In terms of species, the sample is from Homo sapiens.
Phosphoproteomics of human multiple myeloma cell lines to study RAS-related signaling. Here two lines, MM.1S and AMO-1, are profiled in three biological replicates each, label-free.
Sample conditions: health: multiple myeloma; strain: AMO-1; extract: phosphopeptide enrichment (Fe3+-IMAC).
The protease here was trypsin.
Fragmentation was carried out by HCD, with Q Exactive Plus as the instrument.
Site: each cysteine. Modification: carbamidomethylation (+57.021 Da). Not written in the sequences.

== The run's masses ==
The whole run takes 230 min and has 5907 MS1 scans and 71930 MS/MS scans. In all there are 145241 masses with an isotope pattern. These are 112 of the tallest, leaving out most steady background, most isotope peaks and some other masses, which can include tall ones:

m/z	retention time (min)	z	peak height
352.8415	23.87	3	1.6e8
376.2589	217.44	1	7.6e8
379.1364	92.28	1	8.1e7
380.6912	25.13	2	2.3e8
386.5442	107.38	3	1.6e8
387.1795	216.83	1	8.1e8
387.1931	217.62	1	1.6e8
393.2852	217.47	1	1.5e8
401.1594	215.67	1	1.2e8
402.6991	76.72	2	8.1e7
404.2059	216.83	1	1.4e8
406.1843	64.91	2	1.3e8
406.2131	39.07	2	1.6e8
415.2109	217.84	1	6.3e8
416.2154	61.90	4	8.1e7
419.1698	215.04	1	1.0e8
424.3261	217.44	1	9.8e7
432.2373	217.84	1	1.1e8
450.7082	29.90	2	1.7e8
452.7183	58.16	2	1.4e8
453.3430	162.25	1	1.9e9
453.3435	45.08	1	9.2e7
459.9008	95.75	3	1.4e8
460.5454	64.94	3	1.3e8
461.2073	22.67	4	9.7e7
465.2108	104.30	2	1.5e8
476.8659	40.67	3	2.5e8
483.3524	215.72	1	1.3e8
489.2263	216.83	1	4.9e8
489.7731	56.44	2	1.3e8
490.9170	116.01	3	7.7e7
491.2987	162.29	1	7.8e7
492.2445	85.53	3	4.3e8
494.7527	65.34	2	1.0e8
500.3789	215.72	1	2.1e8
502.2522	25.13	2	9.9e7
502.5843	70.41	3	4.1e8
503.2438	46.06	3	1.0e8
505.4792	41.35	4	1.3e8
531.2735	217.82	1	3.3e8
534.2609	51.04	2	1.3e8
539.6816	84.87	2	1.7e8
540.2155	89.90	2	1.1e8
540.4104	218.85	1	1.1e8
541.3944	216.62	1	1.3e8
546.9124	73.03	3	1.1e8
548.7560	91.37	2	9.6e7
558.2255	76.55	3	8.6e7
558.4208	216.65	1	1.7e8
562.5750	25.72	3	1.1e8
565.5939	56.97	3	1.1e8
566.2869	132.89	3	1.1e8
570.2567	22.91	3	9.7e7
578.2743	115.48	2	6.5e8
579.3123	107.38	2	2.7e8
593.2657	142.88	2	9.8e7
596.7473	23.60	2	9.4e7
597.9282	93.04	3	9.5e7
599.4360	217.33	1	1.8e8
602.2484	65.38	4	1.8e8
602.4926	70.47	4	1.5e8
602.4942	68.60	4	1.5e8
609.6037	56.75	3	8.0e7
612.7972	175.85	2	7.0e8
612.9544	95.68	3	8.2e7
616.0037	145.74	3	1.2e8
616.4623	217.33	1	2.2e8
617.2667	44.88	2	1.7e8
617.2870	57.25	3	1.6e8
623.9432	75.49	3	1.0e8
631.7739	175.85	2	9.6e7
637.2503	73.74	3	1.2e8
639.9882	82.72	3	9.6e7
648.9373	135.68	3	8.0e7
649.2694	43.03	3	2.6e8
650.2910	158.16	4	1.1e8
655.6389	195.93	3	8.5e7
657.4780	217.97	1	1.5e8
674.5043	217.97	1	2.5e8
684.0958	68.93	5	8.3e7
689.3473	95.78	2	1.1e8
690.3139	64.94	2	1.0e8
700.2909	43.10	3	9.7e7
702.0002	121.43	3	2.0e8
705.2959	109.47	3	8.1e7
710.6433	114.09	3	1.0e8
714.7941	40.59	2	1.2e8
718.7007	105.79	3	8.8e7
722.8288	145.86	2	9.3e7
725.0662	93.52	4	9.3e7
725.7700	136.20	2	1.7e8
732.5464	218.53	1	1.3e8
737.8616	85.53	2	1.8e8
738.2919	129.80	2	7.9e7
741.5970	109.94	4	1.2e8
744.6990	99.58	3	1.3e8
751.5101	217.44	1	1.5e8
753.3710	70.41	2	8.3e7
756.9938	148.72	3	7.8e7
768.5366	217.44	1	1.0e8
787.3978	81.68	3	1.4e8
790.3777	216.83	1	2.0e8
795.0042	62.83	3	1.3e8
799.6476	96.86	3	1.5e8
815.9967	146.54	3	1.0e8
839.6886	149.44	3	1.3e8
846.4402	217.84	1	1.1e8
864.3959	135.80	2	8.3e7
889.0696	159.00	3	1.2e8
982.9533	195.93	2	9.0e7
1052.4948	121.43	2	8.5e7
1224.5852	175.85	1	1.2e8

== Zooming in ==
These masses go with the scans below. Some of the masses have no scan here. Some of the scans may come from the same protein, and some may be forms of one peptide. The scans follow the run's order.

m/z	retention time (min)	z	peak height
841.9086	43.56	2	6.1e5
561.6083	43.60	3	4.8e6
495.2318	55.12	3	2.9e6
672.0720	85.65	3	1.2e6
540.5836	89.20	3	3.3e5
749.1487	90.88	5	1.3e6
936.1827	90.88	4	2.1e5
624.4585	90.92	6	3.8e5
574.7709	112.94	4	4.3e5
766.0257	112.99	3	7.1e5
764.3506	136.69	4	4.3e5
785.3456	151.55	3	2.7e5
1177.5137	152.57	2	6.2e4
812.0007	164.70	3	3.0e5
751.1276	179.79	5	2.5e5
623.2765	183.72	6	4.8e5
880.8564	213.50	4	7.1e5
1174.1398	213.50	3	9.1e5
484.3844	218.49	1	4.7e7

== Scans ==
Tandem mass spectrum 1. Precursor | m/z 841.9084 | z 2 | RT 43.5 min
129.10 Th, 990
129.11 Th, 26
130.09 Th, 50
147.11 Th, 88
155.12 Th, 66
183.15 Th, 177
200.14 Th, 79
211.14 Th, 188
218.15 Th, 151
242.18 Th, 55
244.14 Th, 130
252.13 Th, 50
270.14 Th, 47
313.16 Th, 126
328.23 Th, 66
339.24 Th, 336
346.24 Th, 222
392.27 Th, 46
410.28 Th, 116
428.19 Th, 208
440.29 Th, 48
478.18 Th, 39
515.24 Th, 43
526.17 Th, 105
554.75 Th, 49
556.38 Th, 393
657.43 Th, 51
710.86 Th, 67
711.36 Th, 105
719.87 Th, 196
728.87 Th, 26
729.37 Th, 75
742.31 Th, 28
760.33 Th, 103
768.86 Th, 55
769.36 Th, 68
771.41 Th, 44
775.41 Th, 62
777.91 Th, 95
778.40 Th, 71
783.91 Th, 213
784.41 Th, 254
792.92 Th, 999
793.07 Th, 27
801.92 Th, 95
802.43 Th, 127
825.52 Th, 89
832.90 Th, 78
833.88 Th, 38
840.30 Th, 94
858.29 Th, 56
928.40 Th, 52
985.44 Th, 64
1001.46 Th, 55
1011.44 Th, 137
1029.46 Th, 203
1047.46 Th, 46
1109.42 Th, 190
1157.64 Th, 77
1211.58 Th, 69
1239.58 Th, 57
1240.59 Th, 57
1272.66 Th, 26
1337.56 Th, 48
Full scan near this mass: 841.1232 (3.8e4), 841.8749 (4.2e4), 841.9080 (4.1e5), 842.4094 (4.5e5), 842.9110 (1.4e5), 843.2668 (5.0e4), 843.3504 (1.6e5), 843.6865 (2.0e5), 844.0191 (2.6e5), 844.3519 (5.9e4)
Ions assigned: 129.10 [y1-18] | 129.11 [a1] | 130.09 [y1-17] | 147.11 [y1] | 183.15 [internal PL-28] | 200.14 [y2-18] | 211.14 [internal PL] | 218.15 [y2] | 242.18 [internal LK] | 244.14 [b2] | 252.13 [internal PAT-18] | 270.14 [internal PAT] | 313.16 [b3-98] | 328.23 [y3-18] | 339.24 [internal PLK] | 346.24 [y3] | 410.28 [internal PLKA] | 428.19 [b4-98] | 440.29 [internal TPLK] | 478.18 [b9^2] | 515.24 [b11-98^2] | 526.17 [b4] | 556.38 [y5] | 657.43 [y6] | 719.87 [b15-98^2] | 760.33 [b8-98] | 768.86 [b15^2] | 769.36 [b15^2+i] | 792.92 [precursor-98^2] | 825.52 [y8] | 832.90 [precursor-18^2] | 840.30 [b8-18] | 858.29 [b8] | 928.40 [b10-98] | 1029.46 [b11-98] | 1109.42 [b11-18] | 1157.64 [y12] | 1239.58 [b13-98] | 1240.59 [b13-98+i] | 1272.66 [y13] | 1337.56 [b13]
Peptide call: RSS[Phospho]DTSGSPATPLKAK
Probability: 0.85
Not ruled out: RS[Phospho]SDTSGSPATPLKAK, 0.10
Too few site-determining ions to place the modification firmly.

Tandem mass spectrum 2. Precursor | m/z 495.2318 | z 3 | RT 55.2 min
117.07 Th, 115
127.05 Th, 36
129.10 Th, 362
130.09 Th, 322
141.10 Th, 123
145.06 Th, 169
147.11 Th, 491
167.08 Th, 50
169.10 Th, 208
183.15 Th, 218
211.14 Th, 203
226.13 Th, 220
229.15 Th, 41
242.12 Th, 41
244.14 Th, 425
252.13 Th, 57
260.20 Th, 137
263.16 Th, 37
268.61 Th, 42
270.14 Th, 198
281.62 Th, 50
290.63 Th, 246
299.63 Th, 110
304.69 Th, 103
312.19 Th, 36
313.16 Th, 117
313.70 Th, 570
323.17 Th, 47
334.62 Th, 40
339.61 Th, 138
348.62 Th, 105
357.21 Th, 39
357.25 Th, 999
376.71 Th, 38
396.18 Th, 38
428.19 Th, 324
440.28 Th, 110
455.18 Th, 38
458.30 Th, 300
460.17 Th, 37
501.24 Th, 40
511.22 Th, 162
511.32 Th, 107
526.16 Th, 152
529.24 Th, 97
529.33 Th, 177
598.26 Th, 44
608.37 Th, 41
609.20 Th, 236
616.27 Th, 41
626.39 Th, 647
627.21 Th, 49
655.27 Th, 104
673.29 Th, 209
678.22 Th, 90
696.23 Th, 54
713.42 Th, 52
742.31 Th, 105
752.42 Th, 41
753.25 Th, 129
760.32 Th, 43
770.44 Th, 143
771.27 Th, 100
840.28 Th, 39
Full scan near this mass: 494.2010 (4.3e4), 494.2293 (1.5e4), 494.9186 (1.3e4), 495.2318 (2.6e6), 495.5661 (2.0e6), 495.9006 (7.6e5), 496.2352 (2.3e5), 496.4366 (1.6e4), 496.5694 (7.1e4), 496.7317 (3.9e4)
Compared with scan 1, the neutral mass is about 199.13 Da lighter. The peaks in common include that scan's b4 and y1. Moved by the same mass: scan 1's y5 to 357.25 (y3 here), y6 to 458.30 (y4 here), y8 to 626.39 (y6 here).
Ions assigned: 117.07 [internal SG-28] | 127.05 [internal SG-18] | 129.10 [y1-18] | 130.09 [y1-17] | 141.10 [internal PA-28] | 145.06 [internal SG] | 147.11 [y1] | 169.10 [internal PA] | 183.15 [internal PL-28] | 211.14 [internal PL] | 226.13 [b2-98] | 252.13 [internal PAT-18] | 260.20 [y2] | 270.14 [internal PAT] | 304.69 [y6-18^2] | 312.19 [internal TPL] | 313.16 [b3-98] | 313.70 [y6^2] | 348.62 [b6-18^2] | 357.21 [y7^2] | 357.25 [y3] | 376.71 [y8-18^2] | 428.19 [b4-98] | 440.28 [y4-18] | 458.30 [y4] | 511.32 [y5-18] | 526.16 [b4] | 529.24 [b5-98] | 529.33 [y5] | 608.37 [y6-18] | 609.20 [b5-18] | 616.27 [b6-98] | 626.39 [y6] | 627.21 [b5] | 673.29 [b7-98] | 696.23 [b6-18] | 713.42 [y7] | 753.25 [b7-18] | 760.32 [b8-98] | 770.44 [y8] | 771.27 [b7] | 840.28 [b8-18]
Peptide call: RS[Phospho]SDTSGSPATPLK
Probability: 0.55
Not ruled out: RSS[Phospho]DTSGSPATPLK, 0.40
Too few site-determining ions to place the modification firmly.

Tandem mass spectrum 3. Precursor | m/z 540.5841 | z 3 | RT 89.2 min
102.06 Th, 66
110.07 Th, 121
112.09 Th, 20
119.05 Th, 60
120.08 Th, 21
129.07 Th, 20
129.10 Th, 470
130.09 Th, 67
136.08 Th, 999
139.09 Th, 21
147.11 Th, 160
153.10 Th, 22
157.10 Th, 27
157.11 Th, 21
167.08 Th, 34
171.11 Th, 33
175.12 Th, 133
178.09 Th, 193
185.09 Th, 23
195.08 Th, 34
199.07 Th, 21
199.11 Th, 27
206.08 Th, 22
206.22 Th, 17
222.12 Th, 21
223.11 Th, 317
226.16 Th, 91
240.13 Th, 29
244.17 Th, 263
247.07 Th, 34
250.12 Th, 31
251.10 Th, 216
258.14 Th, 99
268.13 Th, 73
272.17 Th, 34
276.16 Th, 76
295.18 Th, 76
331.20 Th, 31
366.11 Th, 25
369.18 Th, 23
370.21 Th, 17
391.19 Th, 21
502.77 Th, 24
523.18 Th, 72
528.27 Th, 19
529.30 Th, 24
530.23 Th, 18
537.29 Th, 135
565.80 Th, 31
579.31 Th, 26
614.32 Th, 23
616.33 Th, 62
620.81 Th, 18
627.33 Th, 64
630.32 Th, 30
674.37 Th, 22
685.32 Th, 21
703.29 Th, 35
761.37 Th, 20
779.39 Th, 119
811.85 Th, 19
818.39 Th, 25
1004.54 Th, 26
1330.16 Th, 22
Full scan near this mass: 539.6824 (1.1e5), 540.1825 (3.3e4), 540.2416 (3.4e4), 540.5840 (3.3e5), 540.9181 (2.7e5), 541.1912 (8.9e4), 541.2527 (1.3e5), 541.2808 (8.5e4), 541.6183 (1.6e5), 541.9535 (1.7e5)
Ions assigned: 129.10 [y1-18] | 130.09 [y1-17] | 136.08 [imm. Y] | 147.11 [y1] | 157.10 [y3-18^2] | 167.08 [internal SP-18] | 171.11 [internal PT-28] | 185.09 [internal SP] | 199.11 [internal PT] | 223.11 [a2] | 226.16 [y2-18] | 244.17 [y2] | 251.10 [b2] | 331.20 [y3] | 366.11 [internal PTS[Phospho]] | 502.77 [y9^2] | 529.30 [y5] | 537.29 [y10-98^2] | 616.33 [y6] | 685.32 [y12^2] | 761.37 [y7-18] | 779.39 [y7] | 1004.54 [y9]
Peptide call: YSPTS[Phospho]PKYSPTSPK
Probability: 0.98

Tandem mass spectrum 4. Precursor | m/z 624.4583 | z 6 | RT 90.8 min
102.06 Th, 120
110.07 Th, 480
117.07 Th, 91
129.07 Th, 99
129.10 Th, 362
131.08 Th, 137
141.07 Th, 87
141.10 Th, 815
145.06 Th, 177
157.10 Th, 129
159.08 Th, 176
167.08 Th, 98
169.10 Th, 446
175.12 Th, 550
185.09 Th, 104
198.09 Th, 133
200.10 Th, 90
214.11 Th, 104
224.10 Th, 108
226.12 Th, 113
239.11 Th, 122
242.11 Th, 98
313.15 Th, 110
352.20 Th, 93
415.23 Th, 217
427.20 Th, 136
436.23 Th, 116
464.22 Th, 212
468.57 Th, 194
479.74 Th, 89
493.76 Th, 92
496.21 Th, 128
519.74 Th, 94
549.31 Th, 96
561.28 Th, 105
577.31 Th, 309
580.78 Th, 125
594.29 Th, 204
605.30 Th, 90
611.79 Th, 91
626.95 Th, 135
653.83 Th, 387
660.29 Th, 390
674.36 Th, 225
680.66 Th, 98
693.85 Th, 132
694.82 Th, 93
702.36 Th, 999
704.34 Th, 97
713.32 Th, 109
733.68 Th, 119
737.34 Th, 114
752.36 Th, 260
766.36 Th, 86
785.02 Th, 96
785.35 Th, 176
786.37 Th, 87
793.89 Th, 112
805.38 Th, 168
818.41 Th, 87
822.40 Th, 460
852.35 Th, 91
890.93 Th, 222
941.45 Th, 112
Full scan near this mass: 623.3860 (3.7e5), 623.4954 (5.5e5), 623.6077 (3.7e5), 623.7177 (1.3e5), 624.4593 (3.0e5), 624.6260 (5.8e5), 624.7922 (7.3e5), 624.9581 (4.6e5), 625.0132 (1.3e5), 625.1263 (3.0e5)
Ions assigned: 110.07 [imm. H] | 117.07 [internal SG-28] | 129.07 [internal GA] | 131.08 [internal AS-28] | 141.07 [internal AS-18] | 141.10 [a2] | 145.06 [internal SG] | 157.10 [internal PS-28] | 159.08 [internal AS] | 167.08 [internal PS-18] | 169.10 [b2] | 175.12 [y1] | 185.09 [internal PS] | 214.11 [y3^2] | 224.10 [internal PSG-18] | 226.12 [internal PQ] | 239.11 [internal TH] | 242.11 [internal PSG] | 313.15 [internal PSGA] | 352.20 [internal THL] | 427.20 [y3] | 436.23 [y13^3] | 464.22 [internal PQTH] | 468.57 [y14^3] | 493.76 [b10^2] | 561.28 [internal PPQTH] | 577.31 [internal PQTHL] | 605.30 [y12^2] | 626.95 [y19^3] | 653.83 [y13^2] | 674.36 [internal PPQTHL] | 693.85 [y14-17^2] | 702.36 [y14^2] | 713.32 [y22^3] | 785.02 [y25^3] | 785.35 [y25^3+i] | 793.89 [b18-18^2] | 822.40 [y18-98^2] | 890.93 [y19-98^2] | 941.45 [y20-98^2]
Peptide call: APPQTHLPSGASSGTGSASATHGGGS[Phospho]PPGTRGPGASVHDR
Probability: 0.90

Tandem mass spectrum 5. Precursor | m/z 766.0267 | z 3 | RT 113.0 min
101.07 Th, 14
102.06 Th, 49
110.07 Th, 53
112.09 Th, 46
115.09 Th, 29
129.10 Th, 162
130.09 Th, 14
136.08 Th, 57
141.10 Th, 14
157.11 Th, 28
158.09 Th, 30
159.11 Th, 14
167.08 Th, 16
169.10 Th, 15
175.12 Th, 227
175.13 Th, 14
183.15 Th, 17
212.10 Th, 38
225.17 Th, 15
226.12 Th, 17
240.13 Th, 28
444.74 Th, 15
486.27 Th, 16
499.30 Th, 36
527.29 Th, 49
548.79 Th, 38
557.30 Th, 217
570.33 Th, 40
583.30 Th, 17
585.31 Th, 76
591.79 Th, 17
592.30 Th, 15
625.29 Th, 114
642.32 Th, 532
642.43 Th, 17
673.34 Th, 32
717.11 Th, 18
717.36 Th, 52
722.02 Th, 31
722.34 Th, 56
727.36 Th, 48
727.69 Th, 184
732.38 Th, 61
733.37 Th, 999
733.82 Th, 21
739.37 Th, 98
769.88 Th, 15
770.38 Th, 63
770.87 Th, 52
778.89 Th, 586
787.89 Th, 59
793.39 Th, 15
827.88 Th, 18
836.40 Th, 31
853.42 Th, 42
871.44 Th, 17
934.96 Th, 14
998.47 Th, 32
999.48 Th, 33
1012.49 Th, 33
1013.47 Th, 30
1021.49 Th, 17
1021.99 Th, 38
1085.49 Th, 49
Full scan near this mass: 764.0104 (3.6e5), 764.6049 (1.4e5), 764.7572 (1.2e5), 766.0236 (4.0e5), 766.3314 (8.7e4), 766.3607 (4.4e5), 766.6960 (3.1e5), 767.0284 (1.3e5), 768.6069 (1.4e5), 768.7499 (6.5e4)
Ions assigned: 101.07 [imm. Q] | 102.06 [imm. E] | 112.09 [imm. R-17] | 136.08 [imm. Y] | 157.11 [y1-18] | 158.09 [y1-17] | 175.12 [y1] | 212.10 [internal PN] | 226.12 [internal PQ] | 444.74 [y7^2] | 499.30 [a4] | 527.29 [b4] | 548.79 [y9-17^2] | 557.30 [y9^2] | 585.31 [y5] | 625.29 [b5-17] | 642.32 [b5] | 673.34 [y11-98^2] | 732.38 [y6] | 733.37 [precursor-98^3] | 739.37 [b6] | 778.89 [y13-98^2] | 827.88 [y13^2] | 853.42 [b7] | 998.47 [b8-18] | 1012.49 [b17-98^2] | 1021.49 [y17-98^2]
Peptide call: RLQEDPNYS[Phospho]PQRFPNAQR
Probability: 0.99

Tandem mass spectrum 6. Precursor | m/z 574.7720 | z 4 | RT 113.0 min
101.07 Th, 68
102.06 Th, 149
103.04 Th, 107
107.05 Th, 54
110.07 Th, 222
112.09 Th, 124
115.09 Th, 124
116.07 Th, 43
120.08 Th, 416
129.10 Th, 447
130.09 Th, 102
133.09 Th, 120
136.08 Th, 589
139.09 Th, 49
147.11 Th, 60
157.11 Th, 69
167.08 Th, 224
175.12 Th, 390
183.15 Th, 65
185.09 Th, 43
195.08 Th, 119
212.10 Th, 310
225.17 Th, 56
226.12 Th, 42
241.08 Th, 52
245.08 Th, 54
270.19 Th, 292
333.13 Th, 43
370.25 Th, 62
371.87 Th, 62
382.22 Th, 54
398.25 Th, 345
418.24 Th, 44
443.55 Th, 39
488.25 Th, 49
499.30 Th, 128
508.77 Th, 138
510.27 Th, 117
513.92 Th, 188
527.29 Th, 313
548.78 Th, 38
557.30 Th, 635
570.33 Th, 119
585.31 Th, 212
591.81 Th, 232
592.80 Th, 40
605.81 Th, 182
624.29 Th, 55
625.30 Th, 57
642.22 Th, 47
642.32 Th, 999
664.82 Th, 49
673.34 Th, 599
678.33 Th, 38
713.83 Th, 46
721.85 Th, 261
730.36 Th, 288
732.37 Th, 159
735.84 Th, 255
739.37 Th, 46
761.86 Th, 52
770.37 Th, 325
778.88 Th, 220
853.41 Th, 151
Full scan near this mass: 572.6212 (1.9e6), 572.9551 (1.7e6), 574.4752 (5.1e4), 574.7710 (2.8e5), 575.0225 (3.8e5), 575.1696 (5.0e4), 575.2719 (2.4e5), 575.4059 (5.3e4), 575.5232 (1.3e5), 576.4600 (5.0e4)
The same neutral mass as scan 5, at another charge and at about the same time. Recurring here: scan 5's b4, b5, b6, b7, y1, y5, y6 and y9^2.
Ions assigned: 101.07 [imm. Q] | 102.06 [imm. E] | 112.09 [imm. R-17] | 120.08 [imm. F] | 136.08 [imm. Y] | 157.11 [y1-18] | 175.12 [y1] | 212.10 [internal PN] | 226.12 [internal PQ] | 245.08 [internal ED] | 270.19 [b2] | 370.25 [a3] | 371.87 [y9^3] | 382.22 [internal PQR] | 398.25 [b3] | 488.25 [y4] | 499.30 [a4] | 508.77 [y8^2] | 510.27 [b4-17] | 527.29 [b4] | 548.78 [y9-17^2] | 557.30 [y9^2] | 585.31 [y5] | 591.81 [y10-98^2] | 625.30 [b5-17] | 642.32 [b5] | 673.34 [y11-98^2] | 730.36 [y12-98^2] | 732.37 [y6] | 739.37 [b6] | 778.88 [y13-98^2] | 853.41 [b7]
Peptide call: RLQEDPNYS[Phospho]PQRFPNAQR
Probability: 0.99

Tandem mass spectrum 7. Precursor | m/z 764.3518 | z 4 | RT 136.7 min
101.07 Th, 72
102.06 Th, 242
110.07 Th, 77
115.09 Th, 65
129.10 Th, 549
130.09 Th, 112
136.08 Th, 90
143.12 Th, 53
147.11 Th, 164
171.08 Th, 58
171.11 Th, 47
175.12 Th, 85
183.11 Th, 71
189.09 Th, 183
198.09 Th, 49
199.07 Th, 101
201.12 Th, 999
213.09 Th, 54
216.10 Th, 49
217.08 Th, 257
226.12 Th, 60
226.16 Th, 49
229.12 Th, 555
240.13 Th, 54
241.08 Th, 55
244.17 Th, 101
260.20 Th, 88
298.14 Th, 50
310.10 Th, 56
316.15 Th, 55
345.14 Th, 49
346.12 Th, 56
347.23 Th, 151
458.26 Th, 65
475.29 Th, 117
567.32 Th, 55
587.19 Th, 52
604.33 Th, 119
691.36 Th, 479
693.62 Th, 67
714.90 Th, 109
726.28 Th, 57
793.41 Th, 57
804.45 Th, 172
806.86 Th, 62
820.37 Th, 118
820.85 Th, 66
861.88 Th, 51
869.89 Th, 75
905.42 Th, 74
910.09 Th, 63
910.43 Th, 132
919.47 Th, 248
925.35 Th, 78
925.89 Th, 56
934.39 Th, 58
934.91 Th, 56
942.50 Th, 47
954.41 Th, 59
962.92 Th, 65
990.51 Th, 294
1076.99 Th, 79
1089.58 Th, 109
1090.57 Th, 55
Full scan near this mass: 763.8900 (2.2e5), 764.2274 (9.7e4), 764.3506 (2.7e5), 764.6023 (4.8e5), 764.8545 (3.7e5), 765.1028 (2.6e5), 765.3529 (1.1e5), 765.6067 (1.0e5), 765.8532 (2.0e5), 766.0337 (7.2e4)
Ions assigned: 101.07 [imm. Q] | 102.06 [imm. E] | 110.07 [imm. H] | 129.10 [y1-18] | 130.09 [y1-17] | 143.12 [internal GI-28] | 147.11 [y1] | 171.11 [internal GI] | 189.09 [internal ES-28] | 198.09 [internal QS-18] | 199.07 [internal ES-18] | 201.12 [a2] | 216.10 [internal QS] | 217.08 [internal ES] | 229.12 [b2] | 260.20 [y2] | 298.14 [b3-18] | 316.15 [b3] | 345.14 [internal SEQ] | 346.12 [internal ESE] | 347.23 [y3] | 458.26 [y4-17] | 475.29 [y4] | 604.33 [y5] | 691.36 [y6] | 804.45 [y7] | 919.47 [y8] | 990.51 [y9] | 1076.99 [b21-98^2] | 1089.58 [y10]
Peptide call: VESEES[Phospho]GDEEGKKHSSGIVADLSEQSLK
Probability: 0.45
Not ruled out: VESEESGDEEGKKHSS[Phospho]GIVADLSEQSLK, 0.20; VESEESGDEEGKKHS[Phospho]SGIVADLSEQSLK, 0.15; VES[Phospho]EESGDEEGKKHSSGIVADLSEQSLK, 0.05
Too few site-determining ions to place the modification firmly.

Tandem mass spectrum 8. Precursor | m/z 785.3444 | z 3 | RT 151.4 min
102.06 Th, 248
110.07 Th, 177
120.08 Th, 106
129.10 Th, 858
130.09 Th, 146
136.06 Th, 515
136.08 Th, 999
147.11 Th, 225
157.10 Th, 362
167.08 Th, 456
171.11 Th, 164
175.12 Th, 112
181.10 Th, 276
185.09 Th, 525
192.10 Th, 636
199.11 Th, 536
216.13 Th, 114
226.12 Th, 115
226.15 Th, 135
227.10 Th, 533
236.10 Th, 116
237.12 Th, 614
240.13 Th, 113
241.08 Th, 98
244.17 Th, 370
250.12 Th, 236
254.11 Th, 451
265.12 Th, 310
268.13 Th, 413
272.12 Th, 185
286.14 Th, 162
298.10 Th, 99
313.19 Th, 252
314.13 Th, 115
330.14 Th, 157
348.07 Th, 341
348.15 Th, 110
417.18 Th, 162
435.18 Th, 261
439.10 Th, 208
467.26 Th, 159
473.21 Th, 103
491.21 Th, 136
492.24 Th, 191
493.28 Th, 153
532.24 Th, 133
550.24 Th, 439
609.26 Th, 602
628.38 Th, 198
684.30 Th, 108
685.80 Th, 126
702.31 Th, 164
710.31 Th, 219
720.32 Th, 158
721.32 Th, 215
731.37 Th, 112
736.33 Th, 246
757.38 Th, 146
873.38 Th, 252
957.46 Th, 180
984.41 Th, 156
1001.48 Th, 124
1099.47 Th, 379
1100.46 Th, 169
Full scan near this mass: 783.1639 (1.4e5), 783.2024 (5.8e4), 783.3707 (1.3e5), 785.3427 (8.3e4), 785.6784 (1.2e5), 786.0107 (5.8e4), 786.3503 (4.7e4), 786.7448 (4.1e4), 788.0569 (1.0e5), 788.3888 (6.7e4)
Ions assigned: 102.06 [imm. E] | 129.10 [y1-18] | 130.09 [y1-17] | 136.08 [imm. Y] | 147.11 [y1] | 157.10 [y3-98^2] | 226.15 [y2-18] | 237.12 [a2] | 244.17 [y2] | 254.11 [internal SPS-18] | 265.12 [b2] | 268.13 [internal PTS-18] | 272.12 [internal SPS] | 286.14 [internal PTS] | 313.19 [y3-98] | 314.13 [internal SPE] | 330.14 [internal PSY-18] | 348.15 [internal PSY] | 435.18 [internal SPSY] | 491.21 [internal PEYT] | 532.24 [b5-18] | 550.24 [y9^2] | 609.26 [y5] | 685.80 [y12^2] | 710.31 [y6] | 873.38 [y7] | 1099.47 [y9]
Peptide call: YTPTSPSYSPSSPEYTPTS[Phospho]PK
Probability: 0.85

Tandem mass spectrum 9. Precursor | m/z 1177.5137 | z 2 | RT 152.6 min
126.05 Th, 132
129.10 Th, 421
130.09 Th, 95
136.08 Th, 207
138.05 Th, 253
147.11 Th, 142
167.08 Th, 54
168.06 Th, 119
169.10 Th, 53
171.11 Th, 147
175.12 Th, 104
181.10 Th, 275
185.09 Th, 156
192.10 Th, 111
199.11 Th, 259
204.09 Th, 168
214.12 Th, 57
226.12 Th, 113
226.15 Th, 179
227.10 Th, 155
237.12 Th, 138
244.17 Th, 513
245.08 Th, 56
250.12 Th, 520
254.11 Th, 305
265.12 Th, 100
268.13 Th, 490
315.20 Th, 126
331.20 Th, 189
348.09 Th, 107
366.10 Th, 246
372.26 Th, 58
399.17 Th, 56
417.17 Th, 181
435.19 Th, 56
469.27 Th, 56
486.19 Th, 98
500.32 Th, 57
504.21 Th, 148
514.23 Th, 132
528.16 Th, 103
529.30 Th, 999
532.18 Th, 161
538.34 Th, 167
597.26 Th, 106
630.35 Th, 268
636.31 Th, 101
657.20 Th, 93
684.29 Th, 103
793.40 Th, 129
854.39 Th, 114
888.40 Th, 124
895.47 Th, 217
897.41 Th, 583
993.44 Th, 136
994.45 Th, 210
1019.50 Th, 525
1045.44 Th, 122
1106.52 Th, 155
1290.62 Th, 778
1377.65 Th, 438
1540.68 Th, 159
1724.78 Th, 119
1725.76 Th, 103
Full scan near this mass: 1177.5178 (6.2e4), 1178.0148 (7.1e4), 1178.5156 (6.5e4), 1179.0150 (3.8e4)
Same neutral mass as scan 8, in a different charge state. A modification may sit on another residue here, which would move the fragments between the two sites. The peaks in common include scan 8's b2, y1 and y2.
Ions assigned: 129.10 [y1-18] | 130.09 [y1-17] | 136.08 [imm. Y] | 147.11 [y1] | 167.08 [internal PS-18] | 171.11 [internal TP-28] | 181.10 [internal TP-18] | 185.09 [internal PS] | 199.11 [internal TP] | 226.15 [y2-18] | 227.10 [internal PE] | 237.12 [a2] | 244.17 [y2] | 265.12 [b2] | 331.20 [y3] | 348.09 [internal PTS[Phospho]-18] | 366.10 [internal PTS[Phospho]] | 435.19 [internal PSYS] | 529.30 [y5] | 630.35 [y6] | 793.40 [y7] | 854.39 [y16-17^2] | 897.41 [y17-98^2] | 1019.50 [y9] | 1290.62 [y12] | 1377.65 [y13]
Peptide call: YTPTS[Phospho]PSYSPSSPEYTPTSPK
Probability: 0.90

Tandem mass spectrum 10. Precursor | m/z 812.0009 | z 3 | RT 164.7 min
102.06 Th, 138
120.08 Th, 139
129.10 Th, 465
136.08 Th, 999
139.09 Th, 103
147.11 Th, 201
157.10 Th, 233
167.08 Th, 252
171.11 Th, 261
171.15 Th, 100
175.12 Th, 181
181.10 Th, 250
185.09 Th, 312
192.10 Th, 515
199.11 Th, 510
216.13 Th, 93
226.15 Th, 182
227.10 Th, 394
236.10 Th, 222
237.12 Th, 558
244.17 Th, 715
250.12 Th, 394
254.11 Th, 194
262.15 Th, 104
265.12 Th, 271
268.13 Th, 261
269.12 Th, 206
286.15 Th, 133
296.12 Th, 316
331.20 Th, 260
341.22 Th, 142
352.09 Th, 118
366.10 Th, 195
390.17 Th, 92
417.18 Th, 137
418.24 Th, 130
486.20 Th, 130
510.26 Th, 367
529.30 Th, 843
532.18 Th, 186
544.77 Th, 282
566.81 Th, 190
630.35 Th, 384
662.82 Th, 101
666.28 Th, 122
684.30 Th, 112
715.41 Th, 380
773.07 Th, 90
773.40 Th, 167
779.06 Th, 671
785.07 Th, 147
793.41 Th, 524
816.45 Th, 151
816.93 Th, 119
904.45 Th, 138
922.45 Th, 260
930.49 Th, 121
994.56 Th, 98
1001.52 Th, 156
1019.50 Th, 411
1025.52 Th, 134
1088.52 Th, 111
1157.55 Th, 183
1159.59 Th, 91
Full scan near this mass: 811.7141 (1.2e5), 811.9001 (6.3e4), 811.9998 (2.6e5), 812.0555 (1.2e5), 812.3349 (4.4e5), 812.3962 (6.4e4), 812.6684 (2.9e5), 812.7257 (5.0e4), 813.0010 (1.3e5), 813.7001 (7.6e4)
Ions assigned: 102.06 [imm. E] | 129.10 [y1-18] | 136.08 [imm. Y] | 147.11 [y1] | 157.10 [y3-18^2] | 226.15 [y2-18] | 237.12 [a2] | 244.17 [y2] | 265.12 [b2] | 331.20 [y3] | 352.09 [internal S[Phospho]PS] | 390.17 [internal PEY] | 510.26 [y9^2] | 529.30 [y5] | 544.77 [y10-98^2] | 630.35 [y6] | 793.41 [y7] | 904.45 [y8-18] | 922.45 [y8] | 1019.50 [y9] | 1088.52 [y10-98]
Peptide call: YTPTSPSYS[Phospho]PSS[Phospho]PEYTPTSPK
Probability: 0.40
Not ruled out: YTPTS[Phospho]PSYSPSS[Phospho]PEYTPTSPK, 0.20; YTPTSPS[Phospho]YSPSS[Phospho]PEYTPTSPK, 0.10; YTPTS[Phospho]PSYS[Phospho]PSSPEYTPTSPK, 0.05
Too few site-determining ions to place the modification firmly.

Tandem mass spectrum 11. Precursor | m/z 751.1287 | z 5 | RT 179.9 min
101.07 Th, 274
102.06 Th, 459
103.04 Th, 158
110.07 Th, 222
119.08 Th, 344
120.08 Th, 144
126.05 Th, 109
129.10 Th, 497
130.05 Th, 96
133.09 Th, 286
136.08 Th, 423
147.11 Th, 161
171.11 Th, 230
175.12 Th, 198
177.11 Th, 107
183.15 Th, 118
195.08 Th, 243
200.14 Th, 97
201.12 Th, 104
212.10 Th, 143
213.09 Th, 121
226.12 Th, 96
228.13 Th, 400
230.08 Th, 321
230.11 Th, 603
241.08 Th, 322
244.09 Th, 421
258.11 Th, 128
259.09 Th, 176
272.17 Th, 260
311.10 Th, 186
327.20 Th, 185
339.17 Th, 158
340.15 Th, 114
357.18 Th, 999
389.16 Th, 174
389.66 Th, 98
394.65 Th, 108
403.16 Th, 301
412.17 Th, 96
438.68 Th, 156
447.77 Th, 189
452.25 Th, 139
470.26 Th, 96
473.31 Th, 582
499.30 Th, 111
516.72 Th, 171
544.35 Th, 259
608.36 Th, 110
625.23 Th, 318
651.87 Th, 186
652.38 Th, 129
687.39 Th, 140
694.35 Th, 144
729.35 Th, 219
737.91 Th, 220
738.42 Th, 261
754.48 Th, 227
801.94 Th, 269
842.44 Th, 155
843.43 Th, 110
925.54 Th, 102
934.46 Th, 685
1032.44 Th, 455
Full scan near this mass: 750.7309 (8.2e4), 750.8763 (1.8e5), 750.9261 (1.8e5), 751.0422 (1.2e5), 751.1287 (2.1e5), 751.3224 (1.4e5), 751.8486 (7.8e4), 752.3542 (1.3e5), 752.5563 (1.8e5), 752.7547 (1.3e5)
Ions assigned: 101.07 [imm. Q] | 102.06 [imm. E] | 129.10 [y1-18] | 136.08 [imm. Y] | 147.11 [y1] | 311.10 [b2] | 473.31 [y4] | 544.35 [y5] | 625.23 [b5] | 694.35 [y13-98^2] | 754.48 [y7] | 925.54 [y9] | 1032.44 [b10-18]
Peptide call: YM[Oxidation]AENPTAGVVQEEEEDNLEYDS[Phospho]DGNPIAPTKK with an M+2 precursor
Probability: 0.40
Not ruled out: YM[Oxidation]AENPT[Phospho]AGVVQEEEEDNLEYDSDGNPIAPTKK with an M+2 precursor, 0.25; YM[Oxidation]AENPTAGVVQEEEEDNLEY[Phospho]DSDGNPIAPTKK with an M+2 precursor, 0.20
Too few site-determining ions to place the modification firmly.

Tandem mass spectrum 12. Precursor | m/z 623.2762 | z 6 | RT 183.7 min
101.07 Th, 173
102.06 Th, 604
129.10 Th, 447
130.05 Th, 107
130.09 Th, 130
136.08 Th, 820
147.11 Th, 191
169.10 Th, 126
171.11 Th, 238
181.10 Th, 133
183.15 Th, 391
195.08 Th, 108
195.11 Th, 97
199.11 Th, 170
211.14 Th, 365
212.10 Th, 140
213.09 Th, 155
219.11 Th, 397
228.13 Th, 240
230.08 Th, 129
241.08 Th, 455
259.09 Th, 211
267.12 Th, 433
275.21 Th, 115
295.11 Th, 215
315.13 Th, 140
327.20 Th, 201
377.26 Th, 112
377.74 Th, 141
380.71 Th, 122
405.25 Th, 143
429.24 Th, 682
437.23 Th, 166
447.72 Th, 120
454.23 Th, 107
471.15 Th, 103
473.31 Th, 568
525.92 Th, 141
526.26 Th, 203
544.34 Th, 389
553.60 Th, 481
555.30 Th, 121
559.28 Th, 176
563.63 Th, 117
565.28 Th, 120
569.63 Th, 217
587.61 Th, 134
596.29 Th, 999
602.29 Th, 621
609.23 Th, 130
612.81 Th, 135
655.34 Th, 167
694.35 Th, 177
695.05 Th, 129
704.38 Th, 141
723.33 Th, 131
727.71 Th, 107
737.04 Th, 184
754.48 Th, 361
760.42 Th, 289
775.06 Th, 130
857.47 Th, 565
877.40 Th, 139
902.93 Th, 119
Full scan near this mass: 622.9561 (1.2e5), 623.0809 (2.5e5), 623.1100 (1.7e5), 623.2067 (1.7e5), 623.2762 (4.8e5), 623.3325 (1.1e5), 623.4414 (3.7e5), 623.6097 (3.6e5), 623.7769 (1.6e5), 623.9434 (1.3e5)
Ions assigned: 101.07 [imm. Q] | 102.06 [imm. E] | 129.10 [y1-18] | 130.09 [y1-17] | 136.08 [imm. Y] | 147.11 [y1] | 228.13 [internal AGV] | 267.12 [a2] | 275.21 [y2] | 295.11 [b2] | 315.13 [internal AEN] | 327.20 [internal VVQ] | 377.74 [y7^2] | 473.31 [y4] | 544.34 [y5] | 555.30 [y11-98^2] | 609.23 [b5] | 612.81 [y12-98^2] | 694.35 [y13-98^2] | 754.48 [y7]
Peptide call: YMAENPTAGVVQEEEEDNLEYDS[Phospho]DGNPIAPTKK with an M+1 precursor
Probability: 0.90

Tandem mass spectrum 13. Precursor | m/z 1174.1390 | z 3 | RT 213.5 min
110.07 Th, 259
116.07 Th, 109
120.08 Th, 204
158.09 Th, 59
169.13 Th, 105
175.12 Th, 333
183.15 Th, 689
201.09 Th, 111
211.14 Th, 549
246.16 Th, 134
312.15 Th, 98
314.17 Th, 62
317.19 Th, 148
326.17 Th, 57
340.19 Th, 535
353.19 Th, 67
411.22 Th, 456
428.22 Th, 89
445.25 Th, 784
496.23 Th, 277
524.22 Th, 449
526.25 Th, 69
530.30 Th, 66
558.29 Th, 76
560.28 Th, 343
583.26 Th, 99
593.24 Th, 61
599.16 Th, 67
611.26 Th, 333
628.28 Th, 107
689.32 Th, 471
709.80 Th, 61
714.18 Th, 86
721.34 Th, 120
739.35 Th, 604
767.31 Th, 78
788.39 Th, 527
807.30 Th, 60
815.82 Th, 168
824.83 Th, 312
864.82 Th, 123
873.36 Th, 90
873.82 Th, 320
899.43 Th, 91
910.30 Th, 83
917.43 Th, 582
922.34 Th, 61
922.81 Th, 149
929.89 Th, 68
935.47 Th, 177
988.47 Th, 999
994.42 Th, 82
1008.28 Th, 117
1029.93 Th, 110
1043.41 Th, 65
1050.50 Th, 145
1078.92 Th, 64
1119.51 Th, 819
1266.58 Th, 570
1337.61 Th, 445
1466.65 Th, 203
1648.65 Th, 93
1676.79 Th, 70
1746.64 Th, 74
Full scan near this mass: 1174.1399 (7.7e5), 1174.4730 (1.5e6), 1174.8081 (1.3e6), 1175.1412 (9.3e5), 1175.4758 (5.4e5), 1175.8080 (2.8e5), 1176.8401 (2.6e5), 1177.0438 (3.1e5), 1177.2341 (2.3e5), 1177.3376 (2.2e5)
Ions assigned: 110.07 [imm. H] | 120.08 [imm. F] | 158.09 [y1-17] | 175.12 [y1] | 183.15 [internal PL-28] | 201.09 [internal EA] | 211.14 [internal PL] | 246.16 [y2] | 312.15 [internal PVD] | 314.17 [internal LEA] | 317.19 [y3] | 326.17 [internal DPL] | 340.19 [internal PLE] | 353.19 [internal HSK] | 411.22 [internal PLEA] | 428.22 [y4-17] | 445.25 [y4] | 496.23 [a4] | 524.22 [b4] | 558.29 [internal PLEAF] | 560.28 [y5] | 583.26 [a5] | 593.24 [b5-18] | 611.26 [b5] | 689.32 [y6] | 721.34 [b6-18] | 739.35 [b6] | 788.39 [y7] | 873.82 [b15-98^2] | 899.43 [y8-18] | 917.43 [y8] | 922.34 [b16-98^2] | 922.81 [b15^2] | 935.47 [b8] | 988.47 [y9] | 1043.41 [b18-98^2] | 1050.50 [b9] | 1078.92 [b19-98^2] | 1119.51 [y10] | 1266.58 [y11] | 1337.61 [y12] | 1466.65 [y13] | 1676.79 [y15] | 1746.64 [b15-98]
Peptide call: [Gln->pyro-Glu]-QQFHSKPVDS[Phospho]DS[Phospho]DDDPLEAFMAEVEDQAAR
Probability: 0.99

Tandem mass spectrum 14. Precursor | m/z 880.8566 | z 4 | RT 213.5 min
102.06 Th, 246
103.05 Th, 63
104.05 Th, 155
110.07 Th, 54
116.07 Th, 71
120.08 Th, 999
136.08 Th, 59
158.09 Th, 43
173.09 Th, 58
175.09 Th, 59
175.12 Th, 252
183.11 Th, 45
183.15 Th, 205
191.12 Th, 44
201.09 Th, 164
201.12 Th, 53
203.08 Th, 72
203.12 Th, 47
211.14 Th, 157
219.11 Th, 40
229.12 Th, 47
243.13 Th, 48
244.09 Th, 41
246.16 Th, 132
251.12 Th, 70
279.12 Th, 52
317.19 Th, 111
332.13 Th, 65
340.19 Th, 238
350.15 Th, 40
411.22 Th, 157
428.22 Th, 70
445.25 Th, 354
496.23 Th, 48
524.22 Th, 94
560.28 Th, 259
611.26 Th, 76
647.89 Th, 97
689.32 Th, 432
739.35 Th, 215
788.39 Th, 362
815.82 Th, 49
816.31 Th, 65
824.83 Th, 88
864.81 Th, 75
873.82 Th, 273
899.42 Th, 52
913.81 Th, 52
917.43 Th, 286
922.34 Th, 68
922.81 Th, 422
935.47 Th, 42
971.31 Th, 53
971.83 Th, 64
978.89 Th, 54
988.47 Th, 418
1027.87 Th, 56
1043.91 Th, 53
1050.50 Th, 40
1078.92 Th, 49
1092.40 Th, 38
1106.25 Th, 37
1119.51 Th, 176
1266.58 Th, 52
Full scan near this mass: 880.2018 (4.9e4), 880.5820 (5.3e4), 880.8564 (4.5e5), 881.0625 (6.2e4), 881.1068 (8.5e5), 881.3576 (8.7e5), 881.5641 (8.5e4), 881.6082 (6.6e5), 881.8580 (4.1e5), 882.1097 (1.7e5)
The same neutral mass as scan 13, at another charge and at about the same time. Recurring here: scan 13's y4, y5, y6, y7, y8, y9, y10 and y11.
Ions assigned: 102.06 [imm. E] | 104.05 [imm. M] | 110.07 [imm. H] | 120.08 [imm. F] | 158.09 [y1-17] | 173.09 [internal EA-28] | 175.09 [internal MA-28] | 175.12 [y1] | 183.15 [internal PL-28] | 191.12 [internal AF-28] | 201.09 [internal EA] | 201.12 [internal EV-28] | 203.08 [internal MA] | 211.14 [internal PL] | 219.11 [internal AF] | 229.12 [internal EV] | 243.13 [internal LE] | 244.09 [internal DQ] | 246.16 [y2] | 251.12 [internal FM-28] | 279.12 [internal FM] | 317.19 [y3] | 332.13 [internal MAE] | 340.19 [internal PLE] | 350.15 [internal AFM] | 411.22 [internal PLEA] | 428.22 [y4-17] | 445.25 [y4] | 496.23 [a4] | 524.22 [b4] | 560.28 [y5] | 611.26 [b5] | 647.89 [b16^3] | 689.32 [y6] | 739.35 [b6] | 788.39 [y7] | 816.31 [b14-98^2] | 873.82 [b15-98^2] | 899.42 [y8-18] | 917.43 [y8] | 922.34 [b16-98^2] | 922.81 [b15^2] | 935.47 [b8] | 978.89 [b17-98^2] | 988.47 [y9] | 1027.87 [b17^2] | 1050.50 [b9] | 1078.92 [b19-98^2] | 1092.40 [b18^2] | 1119.51 [y10] | 1266.58 [y11]
Peptide call: [Gln->pyro-Glu]-QQFHSKPVDS[Phospho]DS[Phospho]DDDPLEAFMAEVEDQAAR
Probability: 0.99

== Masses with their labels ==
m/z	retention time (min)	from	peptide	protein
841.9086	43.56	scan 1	RSS[Phospho]DTSGSPATPLKAK (site uncertain)	APBB1IP
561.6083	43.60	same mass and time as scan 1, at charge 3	RSS[Phospho]DTSGSPATPLKAK (site uncertain)	APBB1IP
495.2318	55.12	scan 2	RS[Phospho]SDTSGSPATPLK (site uncertain)	APBB1IP
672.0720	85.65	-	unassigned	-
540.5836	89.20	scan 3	YSPTS[Phospho]PKYSPTSPK	POLR2A
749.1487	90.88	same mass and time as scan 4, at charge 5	APPQTHLPSGASSGTGSASATHGGGS[Phospho]PPGTRGPGASVHDR	BAG6
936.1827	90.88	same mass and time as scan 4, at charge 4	APPQTHLPSGASSGTGSASATHGGGS[Phospho]PPGTRGPGASVHDR	BAG6
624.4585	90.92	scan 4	APPQTHLPSGASSGTGSASATHGGGS[Phospho]PPGTRGPGASVHDR	BAG6
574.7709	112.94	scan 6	RLQEDPNYS[Phospho]PQRFPNAQR	BAG6
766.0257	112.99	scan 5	RLQEDPNYS[Phospho]PQRFPNAQR	BAG6
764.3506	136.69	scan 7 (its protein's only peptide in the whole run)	VESEES[Phospho]GDEEGKKHSSGIVADLSEQSLK (site uncertain)	PPP1R7 (rests on one peptide)
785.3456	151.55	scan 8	YTPTSPSYSPSSPEYTPTS[Phospho]PK	POLR2A
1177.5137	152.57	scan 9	YTPTS[Phospho]PSYSPSSPEYTPTSPK	POLR2A
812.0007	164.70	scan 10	YTPTSPSYS[Phospho]PSS[Phospho]PEYTPTSPK (only a guess)	POLR2A, if the peptide is right
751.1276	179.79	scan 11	YM[Oxidation]AENPTAGVVQEEEEDNLEYDS[Phospho]DGNPIAPTKK with an M+2 precursor (site uncertain)	DDX42
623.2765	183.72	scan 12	YMAENPTAGVVQEEEEDNLEYDS[Phospho]DGNPIAPTKK with an M+1 precursor	DDX42
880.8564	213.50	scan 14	[Gln->pyro-Glu]-QQFHSKPVDS[Phospho]DS[Phospho]DDDPLEAFMAEVEDQAAR	DDX42
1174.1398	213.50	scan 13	[Gln->pyro-Glu]-QQFHSKPVDS[Phospho]DS[Phospho]DDDPLEAFMAEVEDQAAR	DDX42
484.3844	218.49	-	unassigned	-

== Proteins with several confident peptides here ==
- Scans 1 and 2: 2 peptides of Amyloid beta A4 precursor protein-binding family B member 1-interacting protein (APBB1IP, Q7Z5R6). These scans cover residues 524-539 of its 666 residues.
- Scans 3, 8 and 9: 2 peptides of DNA-directed RNA polymerase II subunit RPB1 (POLR2A, P24928). These scans cover residues 1839-1873 of its 1970 residues. Scan 10 may belong here too.
- Scans 4, 5 and 6: 2 peptides of Large proline-rich protein BAG6 (BAG6, P46379). These scans cover residues 88-127 and 1109-1126 of its 1132 residues.
- Scans 11, 12, 13 and 14: 2 peptides of ATP-dependent RNA helicase DDX42 (DDX42, Q86XP3). These scans cover residues 100-129 and 163-195 of its 938 residues.